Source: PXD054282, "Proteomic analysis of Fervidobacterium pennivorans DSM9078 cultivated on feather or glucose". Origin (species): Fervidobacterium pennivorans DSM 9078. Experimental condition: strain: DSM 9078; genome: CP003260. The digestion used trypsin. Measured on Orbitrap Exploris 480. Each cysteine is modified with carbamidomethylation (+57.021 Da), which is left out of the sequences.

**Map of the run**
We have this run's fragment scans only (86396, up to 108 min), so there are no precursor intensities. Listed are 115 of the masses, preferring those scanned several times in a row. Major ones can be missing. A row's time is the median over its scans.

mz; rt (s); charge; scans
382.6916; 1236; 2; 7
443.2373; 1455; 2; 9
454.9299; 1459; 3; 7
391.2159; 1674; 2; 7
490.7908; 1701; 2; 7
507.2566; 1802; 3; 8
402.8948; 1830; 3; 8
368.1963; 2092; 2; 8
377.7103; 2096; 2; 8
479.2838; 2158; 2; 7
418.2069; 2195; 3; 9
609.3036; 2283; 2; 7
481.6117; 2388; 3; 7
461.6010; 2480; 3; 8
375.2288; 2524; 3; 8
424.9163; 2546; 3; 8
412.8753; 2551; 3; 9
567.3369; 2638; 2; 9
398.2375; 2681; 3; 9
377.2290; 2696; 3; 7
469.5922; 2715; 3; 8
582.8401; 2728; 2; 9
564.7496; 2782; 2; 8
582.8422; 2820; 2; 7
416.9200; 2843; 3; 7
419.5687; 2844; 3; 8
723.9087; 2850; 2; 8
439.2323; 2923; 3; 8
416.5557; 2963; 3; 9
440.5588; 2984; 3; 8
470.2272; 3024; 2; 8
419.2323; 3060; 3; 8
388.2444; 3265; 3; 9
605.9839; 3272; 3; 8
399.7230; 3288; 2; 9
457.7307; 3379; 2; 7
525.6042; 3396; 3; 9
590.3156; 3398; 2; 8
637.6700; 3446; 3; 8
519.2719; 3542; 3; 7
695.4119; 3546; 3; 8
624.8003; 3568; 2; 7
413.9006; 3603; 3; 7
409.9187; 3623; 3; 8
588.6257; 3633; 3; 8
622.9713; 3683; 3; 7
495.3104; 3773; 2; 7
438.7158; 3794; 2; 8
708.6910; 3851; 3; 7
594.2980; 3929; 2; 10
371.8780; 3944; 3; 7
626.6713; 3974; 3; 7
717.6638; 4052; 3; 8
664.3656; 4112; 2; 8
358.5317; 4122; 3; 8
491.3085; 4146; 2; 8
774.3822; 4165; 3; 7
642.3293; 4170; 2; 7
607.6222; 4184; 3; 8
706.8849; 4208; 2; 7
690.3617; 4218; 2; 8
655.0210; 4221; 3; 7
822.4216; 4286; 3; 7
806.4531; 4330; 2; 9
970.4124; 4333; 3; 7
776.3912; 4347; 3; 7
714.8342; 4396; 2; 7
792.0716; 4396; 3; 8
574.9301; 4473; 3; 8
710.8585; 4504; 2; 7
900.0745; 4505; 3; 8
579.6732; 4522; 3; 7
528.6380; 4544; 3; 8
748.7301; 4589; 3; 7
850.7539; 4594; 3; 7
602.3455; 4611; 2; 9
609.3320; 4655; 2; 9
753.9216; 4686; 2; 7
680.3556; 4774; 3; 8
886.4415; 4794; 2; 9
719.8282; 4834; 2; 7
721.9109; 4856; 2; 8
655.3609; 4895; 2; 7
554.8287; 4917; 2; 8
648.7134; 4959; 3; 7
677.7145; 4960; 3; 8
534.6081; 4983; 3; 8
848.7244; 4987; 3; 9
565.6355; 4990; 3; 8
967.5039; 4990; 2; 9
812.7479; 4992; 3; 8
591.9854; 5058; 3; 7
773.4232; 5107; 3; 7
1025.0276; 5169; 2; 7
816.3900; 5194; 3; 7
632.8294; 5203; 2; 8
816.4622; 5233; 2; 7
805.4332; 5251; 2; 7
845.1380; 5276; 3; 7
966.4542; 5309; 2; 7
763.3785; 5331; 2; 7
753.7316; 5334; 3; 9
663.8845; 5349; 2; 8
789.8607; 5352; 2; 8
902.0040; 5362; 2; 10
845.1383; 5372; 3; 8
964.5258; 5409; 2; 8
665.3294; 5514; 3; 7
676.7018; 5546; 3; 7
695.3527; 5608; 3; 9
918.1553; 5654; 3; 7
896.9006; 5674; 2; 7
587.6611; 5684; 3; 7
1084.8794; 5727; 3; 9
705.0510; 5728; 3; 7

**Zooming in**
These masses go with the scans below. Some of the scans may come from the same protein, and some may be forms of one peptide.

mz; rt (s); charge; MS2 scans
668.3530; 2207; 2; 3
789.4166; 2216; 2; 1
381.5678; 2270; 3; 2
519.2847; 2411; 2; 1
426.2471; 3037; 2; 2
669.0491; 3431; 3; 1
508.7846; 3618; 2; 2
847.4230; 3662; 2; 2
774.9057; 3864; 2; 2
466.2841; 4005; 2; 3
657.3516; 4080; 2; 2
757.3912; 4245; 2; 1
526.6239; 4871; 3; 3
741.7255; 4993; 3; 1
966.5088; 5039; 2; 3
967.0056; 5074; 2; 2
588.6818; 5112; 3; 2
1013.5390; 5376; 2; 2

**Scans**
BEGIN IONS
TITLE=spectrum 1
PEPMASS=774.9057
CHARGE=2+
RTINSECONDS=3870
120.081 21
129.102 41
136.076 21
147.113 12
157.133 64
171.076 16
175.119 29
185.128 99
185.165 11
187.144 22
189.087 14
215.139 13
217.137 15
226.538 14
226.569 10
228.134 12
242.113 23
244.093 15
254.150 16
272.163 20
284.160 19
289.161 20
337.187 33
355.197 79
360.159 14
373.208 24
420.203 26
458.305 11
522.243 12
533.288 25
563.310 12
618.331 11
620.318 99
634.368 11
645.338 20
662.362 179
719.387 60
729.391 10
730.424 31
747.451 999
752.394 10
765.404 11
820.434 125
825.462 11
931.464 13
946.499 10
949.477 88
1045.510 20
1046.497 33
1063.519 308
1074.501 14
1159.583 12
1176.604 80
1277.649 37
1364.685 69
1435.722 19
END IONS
ID: IASTINETVSLMNR (99%)
Assigned peaks: [(175.119, "y1"), (289.161, "y2"), (420.203, "y3"), (533.288, "y4"), (620.318, "y5"), (719.387, "y6"), (820.434, "y7"), (949.477, "y8"), (1063.519, "y9"), (1176.604, "y10"), (1277.649, "y11"), (1364.685, "y12"), (1435.722, "y13"), (185.128, "b2"), (272.163, "b3"), (373.208, "b4"), (931.464, "y8-18"), (1045.510, "y9-18"), (1046.497, "y9-17"), (1159.583, "y10-17"), (254.150, "b3-18"), (355.197, "b4-18"), (157.133, "a2"), (171.076, "int. ST-18"), (187.144, "int. TI-28"), (189.087, "int. ST"), (215.139, "int. TI"), (228.134, "int. IN"), (244.093, "int. NE")]

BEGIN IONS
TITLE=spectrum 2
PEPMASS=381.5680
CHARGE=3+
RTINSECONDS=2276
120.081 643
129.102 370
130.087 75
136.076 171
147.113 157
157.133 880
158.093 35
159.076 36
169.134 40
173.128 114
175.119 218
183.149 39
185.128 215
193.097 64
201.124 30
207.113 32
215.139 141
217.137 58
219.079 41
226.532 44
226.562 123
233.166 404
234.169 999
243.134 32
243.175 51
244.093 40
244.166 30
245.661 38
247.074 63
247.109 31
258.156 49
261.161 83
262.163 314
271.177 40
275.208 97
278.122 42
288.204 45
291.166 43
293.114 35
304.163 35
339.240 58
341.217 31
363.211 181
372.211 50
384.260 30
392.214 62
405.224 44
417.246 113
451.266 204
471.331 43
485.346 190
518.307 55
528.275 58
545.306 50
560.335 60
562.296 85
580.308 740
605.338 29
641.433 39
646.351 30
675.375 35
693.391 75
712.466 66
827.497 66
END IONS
ID: AKLAITQLER (85%) / anything else (15%)
Assigned peaks: [(175.119, "y1"), (304.163, "y2"), (417.246, "y3"), (545.306, "y4"), (646.351, "y5"), (384.260, "b4"), (158.093, "y1-17"), (528.275, "y4-17")]
Apparently also in the isolation window: TRFISFTGSK [z=3] - y1 147.113, b2 258.156, y3 291.166, y4 392.214, b3 405.224, b4 518.307, b5 605.338

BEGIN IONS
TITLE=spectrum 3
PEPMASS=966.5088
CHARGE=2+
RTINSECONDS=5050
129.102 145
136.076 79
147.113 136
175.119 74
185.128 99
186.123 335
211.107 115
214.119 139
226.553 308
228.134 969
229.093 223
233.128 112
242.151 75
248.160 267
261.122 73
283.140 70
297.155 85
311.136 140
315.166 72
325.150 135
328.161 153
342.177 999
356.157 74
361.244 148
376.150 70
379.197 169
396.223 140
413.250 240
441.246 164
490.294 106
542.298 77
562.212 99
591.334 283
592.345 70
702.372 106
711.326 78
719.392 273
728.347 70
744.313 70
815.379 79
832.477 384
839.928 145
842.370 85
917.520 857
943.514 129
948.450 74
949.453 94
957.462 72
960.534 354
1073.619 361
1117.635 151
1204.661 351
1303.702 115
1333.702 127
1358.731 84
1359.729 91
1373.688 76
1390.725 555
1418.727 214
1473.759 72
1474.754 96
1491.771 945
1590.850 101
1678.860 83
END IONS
ID: LNNVTGEMLQLQTEITK (99%)
Assigned peaks: [(147.113, "y1"), (248.160, "y2"), (361.244, "y3"), (591.334, "y5"), (719.392, "y6"), (832.477, "y7"), (960.534, "y8"), (1073.619, "y9"), (1204.661, "y10"), (1333.702, "y11"), (1390.725, "y12"), (1491.771, "y13"), (1590.850, "y14"), (228.134, "b2"), (342.177, "b3"), (441.246, "b4"), (542.298, "b5"), (129.102, "y1-18"), (702.372, "y6-17"), (943.514, "y8-17"), (1373.688, "y12-17"), (1473.759, "y13-18"), (1474.754, "y13-17"), (211.107, "b2-17"), (325.150, "b3-17"), (711.326, "b7-17"), (842.370, "b8-17"), (413.250, "a4"), (186.123, "int. NV-28"), (214.119, "int. NV"), (229.093, "int. NN"), (242.151, "int. LQ"), (297.155, "int. NVT-18"), (315.166, "int. NVT"), (328.161, "int. NNV")]
Apparently also in the isolation window: ALAPYDGESIPGGYAIALR [z=2] - y1 175.119, b2 185.128, y9 917.520, y11 1117.635, y13 1303.702, y14 1418.727

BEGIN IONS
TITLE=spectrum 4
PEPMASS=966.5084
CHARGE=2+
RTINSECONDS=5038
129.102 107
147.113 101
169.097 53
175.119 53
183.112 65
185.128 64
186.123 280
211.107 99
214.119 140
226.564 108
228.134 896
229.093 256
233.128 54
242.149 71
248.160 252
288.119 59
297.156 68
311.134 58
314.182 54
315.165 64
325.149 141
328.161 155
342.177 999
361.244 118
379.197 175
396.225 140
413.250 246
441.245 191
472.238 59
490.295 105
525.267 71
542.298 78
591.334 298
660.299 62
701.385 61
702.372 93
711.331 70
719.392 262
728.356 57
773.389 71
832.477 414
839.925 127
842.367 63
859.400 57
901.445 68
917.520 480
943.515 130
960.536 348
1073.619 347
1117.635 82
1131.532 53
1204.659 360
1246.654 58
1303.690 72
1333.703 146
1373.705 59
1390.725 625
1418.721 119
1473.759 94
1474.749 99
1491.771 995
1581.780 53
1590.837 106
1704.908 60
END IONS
The same precursor as scan 3 and at about the same time. Recurring here: scan 3's y7, y8, y9, y10, y11, y12, y13 and y14.
ID: LNNVTGEMLQLQTEITK (99%)
Assigned peaks: [(147.113, "y1"), (248.160, "y2"), (361.244, "y3"), (591.334, "y5"), (719.392, "y6"), (832.477, "y7"), (960.536, "y8"), (1073.619, "y9"), (1204.659, "y10"), (1333.703, "y11"), (1390.725, "y12"), (1491.771, "y13"), (1590.837, "y14"), (228.134, "b2"), (342.177, "b3"), (441.245, "b4"), (542.298, "b5"), (728.356, "b7"), (859.400, "b8"), (129.102, "y1-18"), (701.385, "y6-18"), (702.372, "y6-17"), (943.515, "y8-17"), (1373.705, "y12-17"), (1473.759, "y13-18"), (1474.749, "y13-17"), (901.445, "y16-17^2"), (211.107, "b2-17"), (325.149, "b3-17"), (525.267, "b5-17"), (711.331, "b7-17"), (842.367, "b8-17"), (314.182, "a3"), (413.250, "a4"), (186.123, "int. NV-28"), (214.119, "int. NV"), (229.093, "int. NN"), (242.149, "int. LQ"), (288.119, "int. TGE"), (297.156, "int. NVT-18"), (315.165, "int. NVT"), (328.161, "int. NNV"), (472.238, "int. LQTE")]
Apparently also in the isolation window: ALAPYDGESIPGGYAIALR [z=2] - y1 175.119, b2 185.128, y9 917.520, y11 1117.635, y14 1418.721, y15 1581.780

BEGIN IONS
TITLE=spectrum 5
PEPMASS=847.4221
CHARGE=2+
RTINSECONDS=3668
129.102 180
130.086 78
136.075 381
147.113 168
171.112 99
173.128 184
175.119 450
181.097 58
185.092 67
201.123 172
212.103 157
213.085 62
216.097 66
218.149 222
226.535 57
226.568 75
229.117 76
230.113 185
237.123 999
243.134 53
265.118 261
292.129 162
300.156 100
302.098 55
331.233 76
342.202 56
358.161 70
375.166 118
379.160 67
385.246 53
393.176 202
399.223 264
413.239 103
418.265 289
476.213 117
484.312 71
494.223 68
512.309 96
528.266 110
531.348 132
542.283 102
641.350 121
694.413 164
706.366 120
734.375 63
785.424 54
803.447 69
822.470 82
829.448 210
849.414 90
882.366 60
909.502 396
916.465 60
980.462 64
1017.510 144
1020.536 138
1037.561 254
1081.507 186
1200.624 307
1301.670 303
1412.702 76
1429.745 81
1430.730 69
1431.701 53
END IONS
ID: TYQTYQSQYLSLAK (99%)
Assigned peaks: [(147.113, "y1"), (218.149, "y2"), (331.233, "y3"), (418.265, "y4"), (531.348, "y5"), (694.413, "y6"), (822.470, "y7"), (909.502, "y8"), (1037.561, "y9"), (1200.624, "y10"), (1301.670, "y11"), (265.118, "b2"), (393.176, "b3"), (494.223, "b4"), (129.102, "y1-18"), (130.086, "y1-17"), (201.123, "y2-17"), (1020.536, "y9-17"), (1412.702, "y12-17"), (706.366, "y12-18^2"), (375.166, "b3-18"), (476.213, "b4-18"), (237.123, "a2"), (212.103, "int. QT-18"), (216.097, "int. QS"), (230.113, "int. QT"), (292.129, "int. YQ"), (379.160, "int. YQS"), (385.246, "int. LSLA"), (136.075, "immonium Y")]

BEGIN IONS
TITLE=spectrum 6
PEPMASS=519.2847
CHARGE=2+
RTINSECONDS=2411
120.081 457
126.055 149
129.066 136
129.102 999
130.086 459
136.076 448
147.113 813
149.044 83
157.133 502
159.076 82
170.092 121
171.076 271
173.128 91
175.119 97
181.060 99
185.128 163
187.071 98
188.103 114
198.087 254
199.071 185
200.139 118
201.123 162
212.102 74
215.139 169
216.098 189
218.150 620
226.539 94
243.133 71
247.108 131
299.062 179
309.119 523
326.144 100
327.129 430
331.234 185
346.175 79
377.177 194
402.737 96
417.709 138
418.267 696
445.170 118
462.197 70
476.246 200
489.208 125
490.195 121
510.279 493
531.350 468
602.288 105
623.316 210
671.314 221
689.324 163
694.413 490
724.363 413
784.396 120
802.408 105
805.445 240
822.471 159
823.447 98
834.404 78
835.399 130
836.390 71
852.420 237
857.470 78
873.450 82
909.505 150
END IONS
Compared with scan 5, this peptide measures about 656.27 Da lighter. Recurring here: that scan's y1, y2, y3, y4, y5, y6, y7 and y8.
ID: QSQYLSLAK (99%)
Assigned peaks: [(147.113, "y1"), (218.150, "y2"), (331.234, "y3"), (418.267, "y4"), (531.350, "y5"), (694.413, "y6"), (822.471, "y7"), (909.505, "y8"), (216.098, "b2"), (129.102, "y1-18"), (130.086, "y1-17"), (200.139, "y2-18"), (201.123, "y2-17"), (805.445, "y7-17"), (402.737, "y7-18^2"), (198.087, "b2-18"), (199.071, "b2-17"), (326.144, "b3-18"), (327.129, "b3-17"), (489.208, "b4-18"), (490.195, "b4-17"), (602.288, "b5-18"), (689.324, "b6-18"), (802.408, "b7-18"), (873.450, "b8-18"), (188.103, "a2"), (510.279, "parent-18^2"), (157.133, "int. LA-28"), (185.128, "int. LA"), (136.076, "immonium Y")]

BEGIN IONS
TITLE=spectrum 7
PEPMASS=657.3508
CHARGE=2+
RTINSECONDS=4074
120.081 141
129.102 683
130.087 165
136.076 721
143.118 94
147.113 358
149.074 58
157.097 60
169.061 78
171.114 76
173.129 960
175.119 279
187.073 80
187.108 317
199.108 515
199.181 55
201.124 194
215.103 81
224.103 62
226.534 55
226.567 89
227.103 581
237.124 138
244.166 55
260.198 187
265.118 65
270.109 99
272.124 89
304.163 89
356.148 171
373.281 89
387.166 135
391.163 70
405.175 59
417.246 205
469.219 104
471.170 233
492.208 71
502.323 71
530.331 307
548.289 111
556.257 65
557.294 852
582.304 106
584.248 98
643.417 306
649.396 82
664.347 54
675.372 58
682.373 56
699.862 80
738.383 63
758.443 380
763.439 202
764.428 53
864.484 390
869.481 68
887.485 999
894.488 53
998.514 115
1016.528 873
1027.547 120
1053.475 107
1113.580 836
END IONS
ID: SLPEEDIILER (99%)
Assigned peaks: [(175.119, "y1"), (304.163, "y2"), (417.246, "y3"), (530.331, "y4"), (643.417, "y5"), (758.443, "y6"), (887.485, "y7"), (1016.528, "y8"), (1113.580, "y9"), (557.294, "y9^2"), (201.124, "b2"), (556.257, "b5"), (869.481, "y7-18"), (998.514, "y8-18"), (548.289, "y9-18^2"), (173.129, "a2"), (199.108, "int. PE-28"), (227.103, "int. PE"), (356.148, "int. PEE"), (471.170, "int. PEED")]

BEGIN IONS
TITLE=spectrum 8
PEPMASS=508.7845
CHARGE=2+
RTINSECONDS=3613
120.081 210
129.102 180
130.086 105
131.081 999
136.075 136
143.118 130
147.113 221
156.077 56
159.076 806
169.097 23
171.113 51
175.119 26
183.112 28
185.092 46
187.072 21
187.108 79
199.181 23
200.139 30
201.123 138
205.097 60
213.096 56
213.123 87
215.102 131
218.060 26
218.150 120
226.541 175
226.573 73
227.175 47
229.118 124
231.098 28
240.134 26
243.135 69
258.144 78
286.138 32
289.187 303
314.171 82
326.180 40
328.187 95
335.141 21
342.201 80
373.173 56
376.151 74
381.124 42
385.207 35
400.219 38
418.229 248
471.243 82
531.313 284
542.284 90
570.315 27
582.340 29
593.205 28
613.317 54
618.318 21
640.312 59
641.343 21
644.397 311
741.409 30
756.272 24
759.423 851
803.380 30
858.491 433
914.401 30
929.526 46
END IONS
ID: SAVDLLEAAK (99%)
Assigned peaks: [(147.113, "y1"), (218.150, "y2"), (289.187, "y3"), (418.229, "y4"), (531.313, "y5"), (644.397, "y6"), (759.423, "y7"), (858.491, "y8"), (929.526, "y9"), (159.076, "b2"), (258.144, "b3"), (373.173, "b4"), (129.102, "y1-18"), (130.086, "y1-17"), (200.139, "y2-18"), (201.123, "y2-17"), (400.219, "y4-18"), (741.409, "y7-18"), (240.134, "b3-18"), (131.081, "a2"), (143.118, "int. AV-28"), (171.113, "int. AV"), (187.108, "int. VD-28"), (199.181, "int. LL-28"), (215.102, "int. VD"), (227.175, "int. LL"), (229.118, "int. DL"), (243.135, "int. LE"), (286.138, "int. AVD"), (314.171, "int. LEA"), (328.187, "int. VDL"), (342.201, "int. DLL"), (385.207, "int. LEAA"), (471.243, "int. DLLE")]

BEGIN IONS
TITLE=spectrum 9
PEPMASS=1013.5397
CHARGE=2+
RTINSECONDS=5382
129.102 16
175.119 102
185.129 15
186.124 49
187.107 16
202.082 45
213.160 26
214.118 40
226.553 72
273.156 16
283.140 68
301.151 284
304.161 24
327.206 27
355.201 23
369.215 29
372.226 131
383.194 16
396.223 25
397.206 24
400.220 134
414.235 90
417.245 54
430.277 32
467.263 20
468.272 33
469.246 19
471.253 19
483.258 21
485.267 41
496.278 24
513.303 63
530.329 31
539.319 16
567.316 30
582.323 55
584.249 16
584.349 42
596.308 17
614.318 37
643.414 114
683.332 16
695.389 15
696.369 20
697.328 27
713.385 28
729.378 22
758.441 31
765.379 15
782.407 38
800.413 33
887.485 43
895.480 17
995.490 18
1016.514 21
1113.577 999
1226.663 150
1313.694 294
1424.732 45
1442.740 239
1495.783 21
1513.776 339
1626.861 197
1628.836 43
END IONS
Against scan 7, the neutral mass is about 712.38 Da heavier. Shared peaks include scan 7's y1, y2, y3, y4, y5, y6, y7 and y9.
ID: VSNVLAESLPEEDIILER (99%)
Assigned peaks: [(175.119, "y1"), (304.161, "y2"), (417.245, "y3"), (530.329, "y4"), (643.414, "y5"), (758.441, "y6"), (887.485, "y7"), (1113.577, "y9"), (1226.663, "y10"), (1313.694, "y11"), (1442.740, "y12"), (1513.776, "y13"), (1626.861, "y14"), (187.107, "b2"), (301.151, "b3"), (400.220, "b4"), (513.303, "b5"), (713.385, "b7"), (800.413, "b8"), (1424.732, "y12-18"), (283.140, "b3-18"), (383.194, "b4-17"), (496.278, "b5-17"), (567.316, "b6-17"), (782.407, "b8-18"), (895.480, "b9-18"), (273.156, "a3"), (372.226, "a4"), (185.129, "int. LA"), (186.124, "int. NV-28"), (202.082, "int. SN"), (213.160, "int. VL"), (214.118, "int. NV"), (414.235, "int. SNVL")]

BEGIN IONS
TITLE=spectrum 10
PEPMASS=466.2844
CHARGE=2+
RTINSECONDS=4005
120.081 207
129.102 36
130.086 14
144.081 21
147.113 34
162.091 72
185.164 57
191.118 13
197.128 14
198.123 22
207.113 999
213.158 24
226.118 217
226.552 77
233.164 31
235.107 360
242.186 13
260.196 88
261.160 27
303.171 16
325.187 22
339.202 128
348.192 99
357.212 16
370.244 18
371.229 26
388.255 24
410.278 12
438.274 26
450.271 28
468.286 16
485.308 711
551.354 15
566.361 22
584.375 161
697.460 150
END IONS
ID: SFLVPQLK (99%)
Assigned peaks: [(147.113, "y1"), (260.196, "y2"), (388.255, "y3"), (485.308, "y4"), (584.375, "y5"), (697.460, "y6"), (235.107, "b2"), (348.192, "b3"), (129.102, "y1-18"), (130.086, "y1-17"), (242.186, "y2-18"), (370.244, "y3-18"), (371.229, "y3-17"), (468.286, "y4-17"), (207.113, "a2"), (185.164, "int. LV-28"), (197.128, "int. VP"), (198.123, "int. PQ-28"), (213.158, "int. LV"), (226.118, "int. PQ"), (233.164, "int. FL-28"), (261.160, "int. FL"), (325.187, "int. VPQ"), (339.202, "int. PQL"), (438.274, "int. LVPQ"), (120.081, "immonium F")]

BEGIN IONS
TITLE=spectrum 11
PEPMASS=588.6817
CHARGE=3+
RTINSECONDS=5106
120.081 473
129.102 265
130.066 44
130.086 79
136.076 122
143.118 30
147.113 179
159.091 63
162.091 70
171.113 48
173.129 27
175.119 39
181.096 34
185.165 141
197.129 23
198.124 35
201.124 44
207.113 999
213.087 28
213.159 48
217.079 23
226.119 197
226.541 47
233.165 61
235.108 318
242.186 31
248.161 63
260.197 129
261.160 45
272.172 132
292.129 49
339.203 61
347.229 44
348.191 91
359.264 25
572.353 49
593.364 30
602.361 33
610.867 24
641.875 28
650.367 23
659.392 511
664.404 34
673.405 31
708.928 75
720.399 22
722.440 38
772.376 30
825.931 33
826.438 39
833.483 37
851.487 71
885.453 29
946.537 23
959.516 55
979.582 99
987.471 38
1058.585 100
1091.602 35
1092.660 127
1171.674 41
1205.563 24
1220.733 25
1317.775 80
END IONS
Compared with scan 10, this peptide measures about 832.47 Da heavier. The peaks in common include that scan's b2, b3, y1 and y2. Shifted by that mass: scan 10's y3 to 1220.733 (y10 here), y4 to 1317.775 (y11 here).
ID: SFLVPQLKEYSLVLK (99%)
Assigned peaks: [(147.113, "y1"), (260.197, "y2"), (359.264, "y3"), (722.440, "y6"), (851.487, "y7"), (979.582, "y8"), (1092.660, "y9"), (1220.733, "y10"), (610.867, "y10^2"), (1317.775, "y11"), (659.392, "y11^2"), (708.928, "y12^2"), (235.108, "b2"), (348.191, "b3"), (129.102, "y1-18"), (130.086, "y1-17"), (242.186, "y2-18"), (833.483, "y7-18"), (207.113, "a2"), (173.129, "int. SL-28"), (185.165, "int. LV-28"), (197.129, "int. VP"), (198.124, "int. PQ-28"), (201.124, "int. SL"), (213.159, "int. LV"), (226.119, "int. PQ"), (233.165, "int. FL-28"), (261.160, "int. FL"), (339.203, "int. PQL"), (120.081, "immonium F"), (136.076, "immonium Y")]
Apparently also in the isolation window: IGFFAHADQIAFVVTK [z=3] - b2 171.113, y2 248.161, y3 347.229, y5 593.364, y6 664.404, b9 987.471, y10 1091.602

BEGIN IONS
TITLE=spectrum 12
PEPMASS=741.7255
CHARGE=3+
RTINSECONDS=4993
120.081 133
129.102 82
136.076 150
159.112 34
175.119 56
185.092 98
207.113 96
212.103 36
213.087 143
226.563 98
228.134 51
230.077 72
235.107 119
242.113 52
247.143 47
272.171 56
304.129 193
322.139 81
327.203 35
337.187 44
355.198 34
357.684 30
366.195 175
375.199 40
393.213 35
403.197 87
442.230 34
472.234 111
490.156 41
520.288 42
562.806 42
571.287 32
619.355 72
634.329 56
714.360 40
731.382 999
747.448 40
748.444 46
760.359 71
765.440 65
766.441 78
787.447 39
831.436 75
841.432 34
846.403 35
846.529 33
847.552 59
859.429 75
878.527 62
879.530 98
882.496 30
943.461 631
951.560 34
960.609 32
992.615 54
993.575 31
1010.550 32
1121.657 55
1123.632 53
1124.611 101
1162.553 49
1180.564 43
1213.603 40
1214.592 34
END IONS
Against scan 3, the neutral mass is about 291.15 Da heavier. Shared peaks include scan 3's b2. Shifted by that mass: scan 3's y5 to 882.496 (y7 here), y6 to 1010.550 (y8 here), y7 to 1123.632 (y9 here).
ID: LNNVTGEMLQLQTEITKYK (55%) / anything else (45%)
Assigned peaks: [(882.496, "y7"), (1010.550, "y8"), (1123.632, "y9"), (841.432, "y14^2"), (228.134, "b2"), (1213.603, "b11"), (129.102, "y1-18"), (136.076, "immonium Y")]

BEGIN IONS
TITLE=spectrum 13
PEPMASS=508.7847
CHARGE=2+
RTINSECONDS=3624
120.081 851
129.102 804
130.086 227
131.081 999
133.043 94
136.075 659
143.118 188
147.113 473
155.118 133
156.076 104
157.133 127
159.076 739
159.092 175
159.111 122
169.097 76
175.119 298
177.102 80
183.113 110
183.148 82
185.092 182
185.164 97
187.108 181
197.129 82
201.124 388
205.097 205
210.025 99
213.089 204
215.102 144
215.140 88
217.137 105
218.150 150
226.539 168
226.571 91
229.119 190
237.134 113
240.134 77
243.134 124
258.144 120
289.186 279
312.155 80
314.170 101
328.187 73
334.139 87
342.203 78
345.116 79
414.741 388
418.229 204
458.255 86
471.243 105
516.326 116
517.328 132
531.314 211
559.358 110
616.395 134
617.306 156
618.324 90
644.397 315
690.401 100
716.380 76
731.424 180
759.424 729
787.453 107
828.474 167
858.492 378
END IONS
The same precursor as scan 8 and at about the same time. Recurring here: that scan's y1, y2, y3, y4, y5, y6, y7 and y8.
ID: SAVDLLEAAK (99%)
Assigned peaks: [(147.113, "y1"), (218.150, "y2"), (289.186, "y3"), (418.229, "y4"), (531.314, "y5"), (644.397, "y6"), (759.424, "y7"), (858.492, "y8"), (159.076, "b2"), (258.144, "b3"), (129.102, "y1-18"), (130.086, "y1-17"), (201.124, "y2-17"), (240.134, "b3-18"), (131.081, "a2"), (314.170, "int. LEA"), (328.187, "int. VDL"), (342.203, "int. DLL"), (471.243, "int. DLLE")]

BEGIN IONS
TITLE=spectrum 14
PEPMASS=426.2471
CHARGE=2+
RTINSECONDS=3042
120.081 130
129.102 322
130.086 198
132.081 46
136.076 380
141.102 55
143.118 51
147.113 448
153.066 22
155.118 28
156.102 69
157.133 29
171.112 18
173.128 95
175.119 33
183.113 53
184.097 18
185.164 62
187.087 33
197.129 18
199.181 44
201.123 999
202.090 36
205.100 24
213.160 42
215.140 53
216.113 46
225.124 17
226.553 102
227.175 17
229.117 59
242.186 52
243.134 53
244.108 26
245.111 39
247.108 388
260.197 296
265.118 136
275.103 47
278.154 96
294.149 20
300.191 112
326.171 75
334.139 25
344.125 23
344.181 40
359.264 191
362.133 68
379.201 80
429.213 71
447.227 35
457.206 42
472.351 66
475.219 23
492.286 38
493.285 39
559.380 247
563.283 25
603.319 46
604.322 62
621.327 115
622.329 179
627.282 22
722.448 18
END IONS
Compared with scan 11, this peptide measures about 912.54 Da lighter. The peaks in common include scan 11's y1, y2, y3 and y6.
ID: EYSLVLK (98%)
Assigned peaks: [(147.113, "y1"), (260.197, "y2"), (359.264, "y3"), (472.351, "y4"), (559.380, "y5"), (722.448, "y6"), (129.102, "y1-18"), (130.086, "y1-17"), (242.186, "y2-18"), (275.103, "b2-18"), (362.133, "b3-18"), (475.219, "b4-18"), (265.118, "a2"), (300.191, "int. SLV"), (136.076, "immonium Y")]

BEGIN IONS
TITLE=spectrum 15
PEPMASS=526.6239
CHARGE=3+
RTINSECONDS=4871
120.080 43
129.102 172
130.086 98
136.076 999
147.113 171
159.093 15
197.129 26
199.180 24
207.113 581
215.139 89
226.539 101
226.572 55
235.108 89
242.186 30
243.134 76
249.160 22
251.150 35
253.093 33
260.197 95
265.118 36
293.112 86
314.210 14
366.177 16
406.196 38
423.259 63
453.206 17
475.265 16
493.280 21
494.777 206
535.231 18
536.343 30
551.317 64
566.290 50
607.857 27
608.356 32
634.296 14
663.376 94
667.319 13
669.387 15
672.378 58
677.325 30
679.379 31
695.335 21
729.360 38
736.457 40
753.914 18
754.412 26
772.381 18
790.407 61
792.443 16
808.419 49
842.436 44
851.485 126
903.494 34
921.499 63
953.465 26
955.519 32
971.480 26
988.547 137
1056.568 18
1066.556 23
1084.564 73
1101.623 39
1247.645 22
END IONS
ID: AYELLHDSLLYLK (50%) / AYEILHDSLLYLK (50%)
The I/L forms fit the peaks equally well.
Assigned peaks for the leading candidate: [(147.113, "y1"), (260.197, "y2"), (423.259, "y3"), (536.343, "y4"), (736.457, "y6"), (851.485, "y7"), (988.547, "y8"), (494.777, "y8^2"), (1101.623, "y9"), (551.317, "y9^2"), (607.857, "y10^2"), (672.378, "y11^2"), (753.914, "y12^2"), (235.108, "b2"), (129.102, "y1-18"), (130.086, "y1-17"), (242.186, "y2-18"), (663.376, "y11-18^2"), (207.113, "a2"), (215.139, "int. EL-28"), (243.134, "int. EL"), (251.150, "int. LH"), (253.093, "int. HD"), (265.118, "int. YE-28"), (293.112, "int. YE"), (366.177, "int. LHD"), (406.196, "int. YEL"), (453.206, "int. LHDS"), (136.076, "immonium Y"), (608.356, "y10^2 13C"), (754.412, "y12^2 13C")]

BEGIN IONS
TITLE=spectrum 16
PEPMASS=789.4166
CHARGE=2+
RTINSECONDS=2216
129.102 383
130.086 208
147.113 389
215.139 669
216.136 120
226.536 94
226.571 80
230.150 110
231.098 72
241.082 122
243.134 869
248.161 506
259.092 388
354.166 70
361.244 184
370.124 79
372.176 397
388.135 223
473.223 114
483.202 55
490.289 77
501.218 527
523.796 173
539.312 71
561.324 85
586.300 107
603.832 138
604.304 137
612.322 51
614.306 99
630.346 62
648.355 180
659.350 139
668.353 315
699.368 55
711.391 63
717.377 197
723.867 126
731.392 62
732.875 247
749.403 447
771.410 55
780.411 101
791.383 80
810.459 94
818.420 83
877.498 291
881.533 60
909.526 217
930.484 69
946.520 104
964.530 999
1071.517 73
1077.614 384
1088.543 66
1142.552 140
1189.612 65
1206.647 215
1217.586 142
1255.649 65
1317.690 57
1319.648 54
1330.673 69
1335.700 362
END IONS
ID: IEEEISKTSAELTK (99%)
Assigned peaks: [(147.113, "y1"), (248.161, "y2"), (361.244, "y3"), (490.289, "y4"), (561.324, "y5"), (648.355, "y6"), (749.403, "y7"), (877.498, "y8"), (964.530, "y9"), (1077.614, "y10"), (539.312, "y10^2"), (1206.647, "y11"), (603.832, "y11^2"), (1335.700, "y12"), (668.353, "y12^2"), (732.875, "y13^2"), (243.134, "b2"), (372.176, "b3"), (501.218, "b4"), (614.306, "b5"), (930.484, "b8"), (1088.543, "b10"), (1217.586, "b11"), (1330.673, "b12"), (129.102, "y1-18"), (130.086, "y1-17"), (230.150, "y2-18"), (630.346, "y6-18"), (731.392, "y7-18"), (946.520, "y9-18"), (1317.690, "y12-18"), (659.350, "y12-18^2"), (723.867, "y13-18^2"), (354.166, "b3-18"), (1071.517, "b10-17"), (215.139, "a2"), (473.223, "a4"), (780.411, "parent-18^2"), (216.136, "int. SK"), (231.098, "int. EE-28"), (241.082, "int. EE-18"), (259.092, "int. EE"), (370.124, "int. EEE-18"), (388.135, "int. EEE")]

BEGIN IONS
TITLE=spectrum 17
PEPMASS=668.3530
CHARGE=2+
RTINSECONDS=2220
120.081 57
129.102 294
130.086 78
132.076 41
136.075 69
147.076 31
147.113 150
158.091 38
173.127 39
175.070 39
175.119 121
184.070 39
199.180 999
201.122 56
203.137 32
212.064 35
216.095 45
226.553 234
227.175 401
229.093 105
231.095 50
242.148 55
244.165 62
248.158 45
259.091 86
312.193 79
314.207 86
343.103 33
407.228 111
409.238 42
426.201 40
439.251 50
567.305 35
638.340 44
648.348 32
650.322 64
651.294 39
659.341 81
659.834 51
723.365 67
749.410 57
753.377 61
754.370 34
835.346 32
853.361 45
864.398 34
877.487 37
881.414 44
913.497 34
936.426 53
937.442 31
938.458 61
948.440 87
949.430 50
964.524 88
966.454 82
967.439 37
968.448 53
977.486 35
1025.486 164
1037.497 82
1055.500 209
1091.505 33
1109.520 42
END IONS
Relative to scan 16, this peptide measures about 242.13 Da lighter. The peaks in common include that scan's y1, y2, y6, y7, y8 and y9. Shifted by that mass: scan 16's b4 to 259.091 (b2 here).
ID: EEISKTSAELTK (90%)
Assigned peaks: [(147.113, "y1"), (248.158, "y2"), (648.348, "y6"), (749.410, "y7"), (877.487, "y8"), (439.251, "y8^2"), (964.524, "y9"), (259.091, "b2"), (129.102, "y1-18"), (130.086, "y1-17"), (231.095, "a2"), (659.341, "parent-18^2"), (659.834, "parent-17^2")]

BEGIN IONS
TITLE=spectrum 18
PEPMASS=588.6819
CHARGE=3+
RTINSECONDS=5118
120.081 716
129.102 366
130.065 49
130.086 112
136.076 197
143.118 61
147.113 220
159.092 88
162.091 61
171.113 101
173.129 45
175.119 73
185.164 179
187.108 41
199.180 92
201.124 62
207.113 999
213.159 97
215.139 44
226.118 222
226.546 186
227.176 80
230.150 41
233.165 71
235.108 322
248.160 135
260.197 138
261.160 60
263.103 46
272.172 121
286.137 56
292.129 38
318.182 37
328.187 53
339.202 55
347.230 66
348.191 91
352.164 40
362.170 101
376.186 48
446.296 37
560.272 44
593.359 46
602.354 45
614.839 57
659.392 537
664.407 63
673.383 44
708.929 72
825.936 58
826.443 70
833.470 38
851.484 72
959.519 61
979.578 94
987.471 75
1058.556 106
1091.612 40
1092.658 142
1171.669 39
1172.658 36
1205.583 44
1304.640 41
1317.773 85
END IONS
The same precursor as scan 11 and at about the same time. The peaks in common include scan 11's y1, y2, y7, y8, y9, y11, y11^2 and y12^2.
ID: SFLVPQLKEYSLVLK (99%)
Assigned peaks: [(147.113, "y1"), (260.197, "y2"), (851.484, "y7"), (979.578, "y8"), (1092.658, "y9"), (1317.773, "y11"), (659.392, "y11^2"), (708.929, "y12^2"), (235.108, "b2"), (348.191, "b3"), (129.102, "y1-18"), (130.086, "y1-17"), (833.470, "y7-18"), (602.354, "y10-17^2"), (207.113, "a2"), (173.129, "int. SL-28"), (185.164, "int. LV-28"), (201.124, "int. SL"), (213.159, "int. LV"), (226.118, "int. PQ"), (233.165, "int. FL-28"), (261.160, "int. FL"), (339.202, "int. PQL"), (120.081, "immonium F"), (136.076, "immonium Y")]
Apparently also in the isolation window: IGFFAHADQIAFVVTK [z=3] - b2 171.113, y2 248.160, b3 318.182, y3 347.230, y4 446.296, b9 987.471, y10 1091.612

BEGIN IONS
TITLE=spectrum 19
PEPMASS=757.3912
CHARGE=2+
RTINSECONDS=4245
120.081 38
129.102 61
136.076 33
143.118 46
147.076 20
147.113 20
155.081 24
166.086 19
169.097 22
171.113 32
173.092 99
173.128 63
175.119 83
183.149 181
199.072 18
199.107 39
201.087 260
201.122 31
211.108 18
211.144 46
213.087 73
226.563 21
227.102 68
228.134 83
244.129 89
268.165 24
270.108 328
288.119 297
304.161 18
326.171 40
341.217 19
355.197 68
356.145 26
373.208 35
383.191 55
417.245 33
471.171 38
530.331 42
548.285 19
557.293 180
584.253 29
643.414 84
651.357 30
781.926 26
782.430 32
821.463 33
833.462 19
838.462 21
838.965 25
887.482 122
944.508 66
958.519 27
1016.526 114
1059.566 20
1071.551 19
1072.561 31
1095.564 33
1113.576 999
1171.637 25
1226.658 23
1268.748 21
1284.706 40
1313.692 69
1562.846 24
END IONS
Compared with scan 7, this peptide measures about 200.08 Da heavier. Recurring here: that scan's y2, y3, y4, y5, y7, y8, y9 and y9^2.
ID: AESLPEEDIILER (99%)
Assigned peaks: [(175.119, "y1"), (304.161, "y2"), (417.245, "y3"), (530.331, "y4"), (643.414, "y5"), (887.482, "y7"), (1016.526, "y8"), (1113.576, "y9"), (557.293, "y9^2"), (1226.658, "y10"), (1313.692, "y11"), (201.087, "b2"), (288.119, "b3"), (1095.564, "y9-18"), (548.285, "y9-18^2"), (270.108, "b3-18"), (383.191, "b4-18"), (173.092, "a2"), (173.128, "int. SL-28"), (183.149, "int. LP-28"), (199.107, "int. PE-28"), (201.122, "int. SL"), (211.144, "int. LP"), (227.102, "int. PE"), (356.145, "int. PEE"), (471.171, "int. PEED"), (584.253, "int. PEEDI")]

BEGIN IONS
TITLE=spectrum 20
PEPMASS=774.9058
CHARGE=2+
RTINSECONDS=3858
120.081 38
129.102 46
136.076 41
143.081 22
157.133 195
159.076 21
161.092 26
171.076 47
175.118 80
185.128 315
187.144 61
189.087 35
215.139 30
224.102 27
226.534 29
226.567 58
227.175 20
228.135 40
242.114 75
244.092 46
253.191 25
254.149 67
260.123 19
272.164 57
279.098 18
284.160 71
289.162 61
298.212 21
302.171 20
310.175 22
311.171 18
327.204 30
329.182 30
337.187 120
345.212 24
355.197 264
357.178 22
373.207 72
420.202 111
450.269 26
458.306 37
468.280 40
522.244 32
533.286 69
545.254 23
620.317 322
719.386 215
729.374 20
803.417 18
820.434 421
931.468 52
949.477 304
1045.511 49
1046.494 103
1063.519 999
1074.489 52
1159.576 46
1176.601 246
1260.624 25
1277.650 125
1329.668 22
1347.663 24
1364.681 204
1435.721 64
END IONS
Same precursor as scan 1 and at about the same time. The peaks in common include scan 1's y6, y7, y8, y9, y10, y11, y12 and y13.
ID: IASTINETVSLMNR (99%)
Assigned peaks: [(175.118, "y1"), (289.162, "y2"), (420.202, "y3"), (533.286, "y4"), (620.317, "y5"), (719.386, "y6"), (820.434, "y7"), (949.477, "y8"), (1063.519, "y9"), (1176.601, "y10"), (1277.650, "y11"), (1364.681, "y12"), (1435.721, "y13"), (185.128, "b2"), (373.207, "b4"), (729.374, "b7"), (931.468, "y8-18"), (1045.511, "y9-18"), (1046.494, "y9-17"), (1159.576, "y10-17"), (1260.624, "y11-17"), (1347.663, "y12-17"), (254.149, "b3-18"), (355.197, "b4-18"), (468.280, "b5-18"), (157.133, "a2"), (345.212, "a4"), (159.076, "int. AS"), (161.092, "int. ST-28"), (171.076, "int. ST-18"), (187.144, "int. TI-28"), (189.087, "int. ST"), (215.139, "int. TI"), (228.135, "int. IN"), (242.114, "int. AST-18"), (244.092, "int. NE"), (260.123, "int. AST"), (284.160, "int. STI-18"), (302.171, "int. STI"), (311.171, "int. TIN-18"), (329.182, "int. TIN"), (357.178, "int. INE")]

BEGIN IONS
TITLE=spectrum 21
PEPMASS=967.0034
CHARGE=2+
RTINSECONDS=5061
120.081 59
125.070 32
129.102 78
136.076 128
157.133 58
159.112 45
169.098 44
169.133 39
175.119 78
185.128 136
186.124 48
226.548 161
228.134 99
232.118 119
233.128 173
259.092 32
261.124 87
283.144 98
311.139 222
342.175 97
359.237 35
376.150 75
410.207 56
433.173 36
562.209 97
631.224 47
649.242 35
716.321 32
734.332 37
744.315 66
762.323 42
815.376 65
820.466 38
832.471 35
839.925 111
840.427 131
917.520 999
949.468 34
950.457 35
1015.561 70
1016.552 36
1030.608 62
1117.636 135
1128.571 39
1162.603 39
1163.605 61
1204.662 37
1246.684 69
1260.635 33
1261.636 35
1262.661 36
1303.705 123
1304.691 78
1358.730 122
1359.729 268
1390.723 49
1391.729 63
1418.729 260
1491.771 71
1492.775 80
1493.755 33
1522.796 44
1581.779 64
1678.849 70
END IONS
ID: LNNVTGEMLQLQTEITK with an M+1 precursor (40%) / LNN(+0.98)VTGEMLQLQTEITK (5%) / anything else (55%)
Assigned peaks for the leading candidate: [(832.471, "y7"), (1204.662, "y10"), (1390.723, "y12"), (1491.771, "y13"), (228.134, "b2"), (342.175, "b3"), (129.102, "y1-18"), (1391.729, "y12 13C"), (1492.775, "y13 13C")]

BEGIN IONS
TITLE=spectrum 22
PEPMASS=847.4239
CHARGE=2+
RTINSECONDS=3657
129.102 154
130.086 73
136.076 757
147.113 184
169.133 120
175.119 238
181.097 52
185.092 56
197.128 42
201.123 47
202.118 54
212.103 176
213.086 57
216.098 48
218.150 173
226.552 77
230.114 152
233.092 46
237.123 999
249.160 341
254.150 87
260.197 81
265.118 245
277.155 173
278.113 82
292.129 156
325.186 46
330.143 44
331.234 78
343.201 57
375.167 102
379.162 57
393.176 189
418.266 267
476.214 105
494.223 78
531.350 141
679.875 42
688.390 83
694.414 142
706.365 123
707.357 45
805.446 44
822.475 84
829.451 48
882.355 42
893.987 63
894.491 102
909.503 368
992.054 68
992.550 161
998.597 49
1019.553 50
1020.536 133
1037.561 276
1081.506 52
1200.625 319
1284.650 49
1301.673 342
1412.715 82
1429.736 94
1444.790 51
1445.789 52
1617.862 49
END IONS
Same precursor as scan 5 and at about the same time. The peaks in common include scan 5's y4, y5, y6, y7, y8, y9, y10 and y11.
ID: TYQTYQSQYLSLAK (99%)
Assigned peaks: [(147.113, "y1"), (218.150, "y2"), (331.234, "y3"), (418.266, "y4"), (531.350, "y5"), (694.414, "y6"), (822.475, "y7"), (909.503, "y8"), (1037.561, "y9"), (1200.625, "y10"), (1301.673, "y11"), (1429.736, "y12"), (265.118, "b2"), (393.176, "b3"), (494.223, "b4"), (129.102, "y1-18"), (130.086, "y1-17"), (201.123, "y2-17"), (805.446, "y7-17"), (1019.553, "y9-18"), (1020.536, "y9-17"), (1284.650, "y11-17"), (1412.715, "y12-17"), (706.365, "y12-18^2"), (375.167, "b3-18"), (476.214, "b4-18"), (237.123, "a2"), (202.118, "int. QT-28"), (212.103, "int. QT-18"), (216.098, "int. QS"), (230.114, "int. QT"), (249.160, "int. YL-28"), (277.155, "int. YL"), (292.129, "int. YQ"), (379.162, "int. YQS"), (136.076, "immonium Y")]

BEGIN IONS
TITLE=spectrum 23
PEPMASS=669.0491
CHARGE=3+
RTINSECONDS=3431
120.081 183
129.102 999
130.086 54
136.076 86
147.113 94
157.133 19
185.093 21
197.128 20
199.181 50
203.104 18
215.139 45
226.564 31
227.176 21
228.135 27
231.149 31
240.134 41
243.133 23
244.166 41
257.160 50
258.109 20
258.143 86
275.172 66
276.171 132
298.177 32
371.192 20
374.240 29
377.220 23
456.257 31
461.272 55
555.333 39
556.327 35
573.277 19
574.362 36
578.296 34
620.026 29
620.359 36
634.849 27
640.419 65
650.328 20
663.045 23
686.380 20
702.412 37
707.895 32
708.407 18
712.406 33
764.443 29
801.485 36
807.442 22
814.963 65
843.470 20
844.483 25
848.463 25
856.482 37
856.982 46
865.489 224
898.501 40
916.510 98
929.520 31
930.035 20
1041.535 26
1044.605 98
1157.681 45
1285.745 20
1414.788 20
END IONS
ID: FKTTLEQIKDVQLSVQK (99%)
Assigned peaks: [(147.113, "y1"), (275.172, "y2"), (374.240, "y3"), (461.272, "y4"), (574.362, "y5"), (702.412, "y6"), (801.485, "y7"), (916.510, "y8"), (1044.605, "y9"), (1157.681, "y10"), (1285.745, "y11"), (1414.788, "y12"), (707.895, "y12^2"), (764.443, "y13^2"), (814.963, "y14^2"), (865.489, "y15^2"), (620.026, "y16^3"), (276.171, "b2"), (377.220, "b3"), (848.463, "b7"), (129.102, "y1-18"), (130.086, "y1-17"), (257.160, "y2-18"), (258.143, "y2-17"), (898.501, "y8-18"), (856.482, "y15-18^2"), (807.442, "b14-18^2"), (856.982, "b15-18^2"), (663.045, "parent-18^3"), (185.093, "int. TT-18"), (197.128, "int. TL-18"), (203.104, "int. TT"), (215.139, "int. TL"), (228.135, "int. VQ"), (243.133, "int. LE"), (258.109, "int. EQ"), (371.192, "int. LEQ"), (120.081, "immonium F"), (620.359, "y16^3 13C")]

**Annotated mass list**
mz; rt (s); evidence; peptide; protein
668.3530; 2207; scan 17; EEISKTSAELTK; ABC-type maltose transport systems, permease component (H9UC49)
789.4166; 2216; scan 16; IEEEISKTSAELTK; ABC-type maltose transport systems, permease component (H9UC49)
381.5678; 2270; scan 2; AKLAITQLER; ABC-type maltose transport systems, permease component (H9UC49)
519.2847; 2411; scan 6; QSQYLSLAK; ABC-type maltose transport systems, permease component (H9UC49)
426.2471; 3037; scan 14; EYSLVLK; ABC-type maltose transport systems, permease component (H9UC49)
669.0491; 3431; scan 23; FKTTLEQIKDVQLSVQK; ABC-type maltose transport systems, permease component (H9UC49)
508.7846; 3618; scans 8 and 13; SAVDLLEAAK; ABC-type maltose transport systems, permease component (H9UC49)
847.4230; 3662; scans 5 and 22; TYQTYQSQYLSLAK; ABC-type maltose transport systems, permease component (H9UC49)
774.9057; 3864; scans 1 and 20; IASTINETVSLMNR; ABC-type maltose transport systems, permease component (H9UC49)
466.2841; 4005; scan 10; SFLVPQLK; ABC-type maltose transport systems, permease component (H9UC49)
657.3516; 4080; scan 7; SLPEEDIILER; ABC-type maltose transport systems, permease component (H9UC49)
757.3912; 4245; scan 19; AESLPEEDIILER; ABC-type maltose transport systems, permease component (H9UC49)
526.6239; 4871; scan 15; AYELLHDSLLYLK (I or L uncertain); ABC-type maltose transport systems, permease component (H9UC49)
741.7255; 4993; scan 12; LNNVTGEMLQLQTEITKYK (uncertain); ABC-type maltose transport systems, permease component (H9UC49), if the peptide is right
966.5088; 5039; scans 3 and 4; LNNVTGEMLQLQTEITK; ABC-type maltose transport systems, permease component (H9UC49)
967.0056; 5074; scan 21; LNNVTGEMLQLQTEITK with an M+1 precursor (only a guess); ABC-type maltose transport systems, permease component (H9UC49), if the peptide is right
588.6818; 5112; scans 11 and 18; SFLVPQLKEYSLVLK; ABC-type maltose transport systems, permease component (H9UC49)
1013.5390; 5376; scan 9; VSNVLAESLPEEDIILER; ABC-type maltose transport systems, permease component (H9UC49)

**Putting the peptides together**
- Scans 1, 2, 3, 4, 5, 6, 7, 8, 9, 10, 11, 13, 14, 15, 16, 17, 18, 19, 20, 22 and 23: 16 peptides of ABC-type maltose transport systems, permease component (Ferpe_0982, H9UC49). These scans cover residues 216-229, 233-292, 342-372 and 380-416 of its 803 residues. Scans 12 and 21 may belong here too.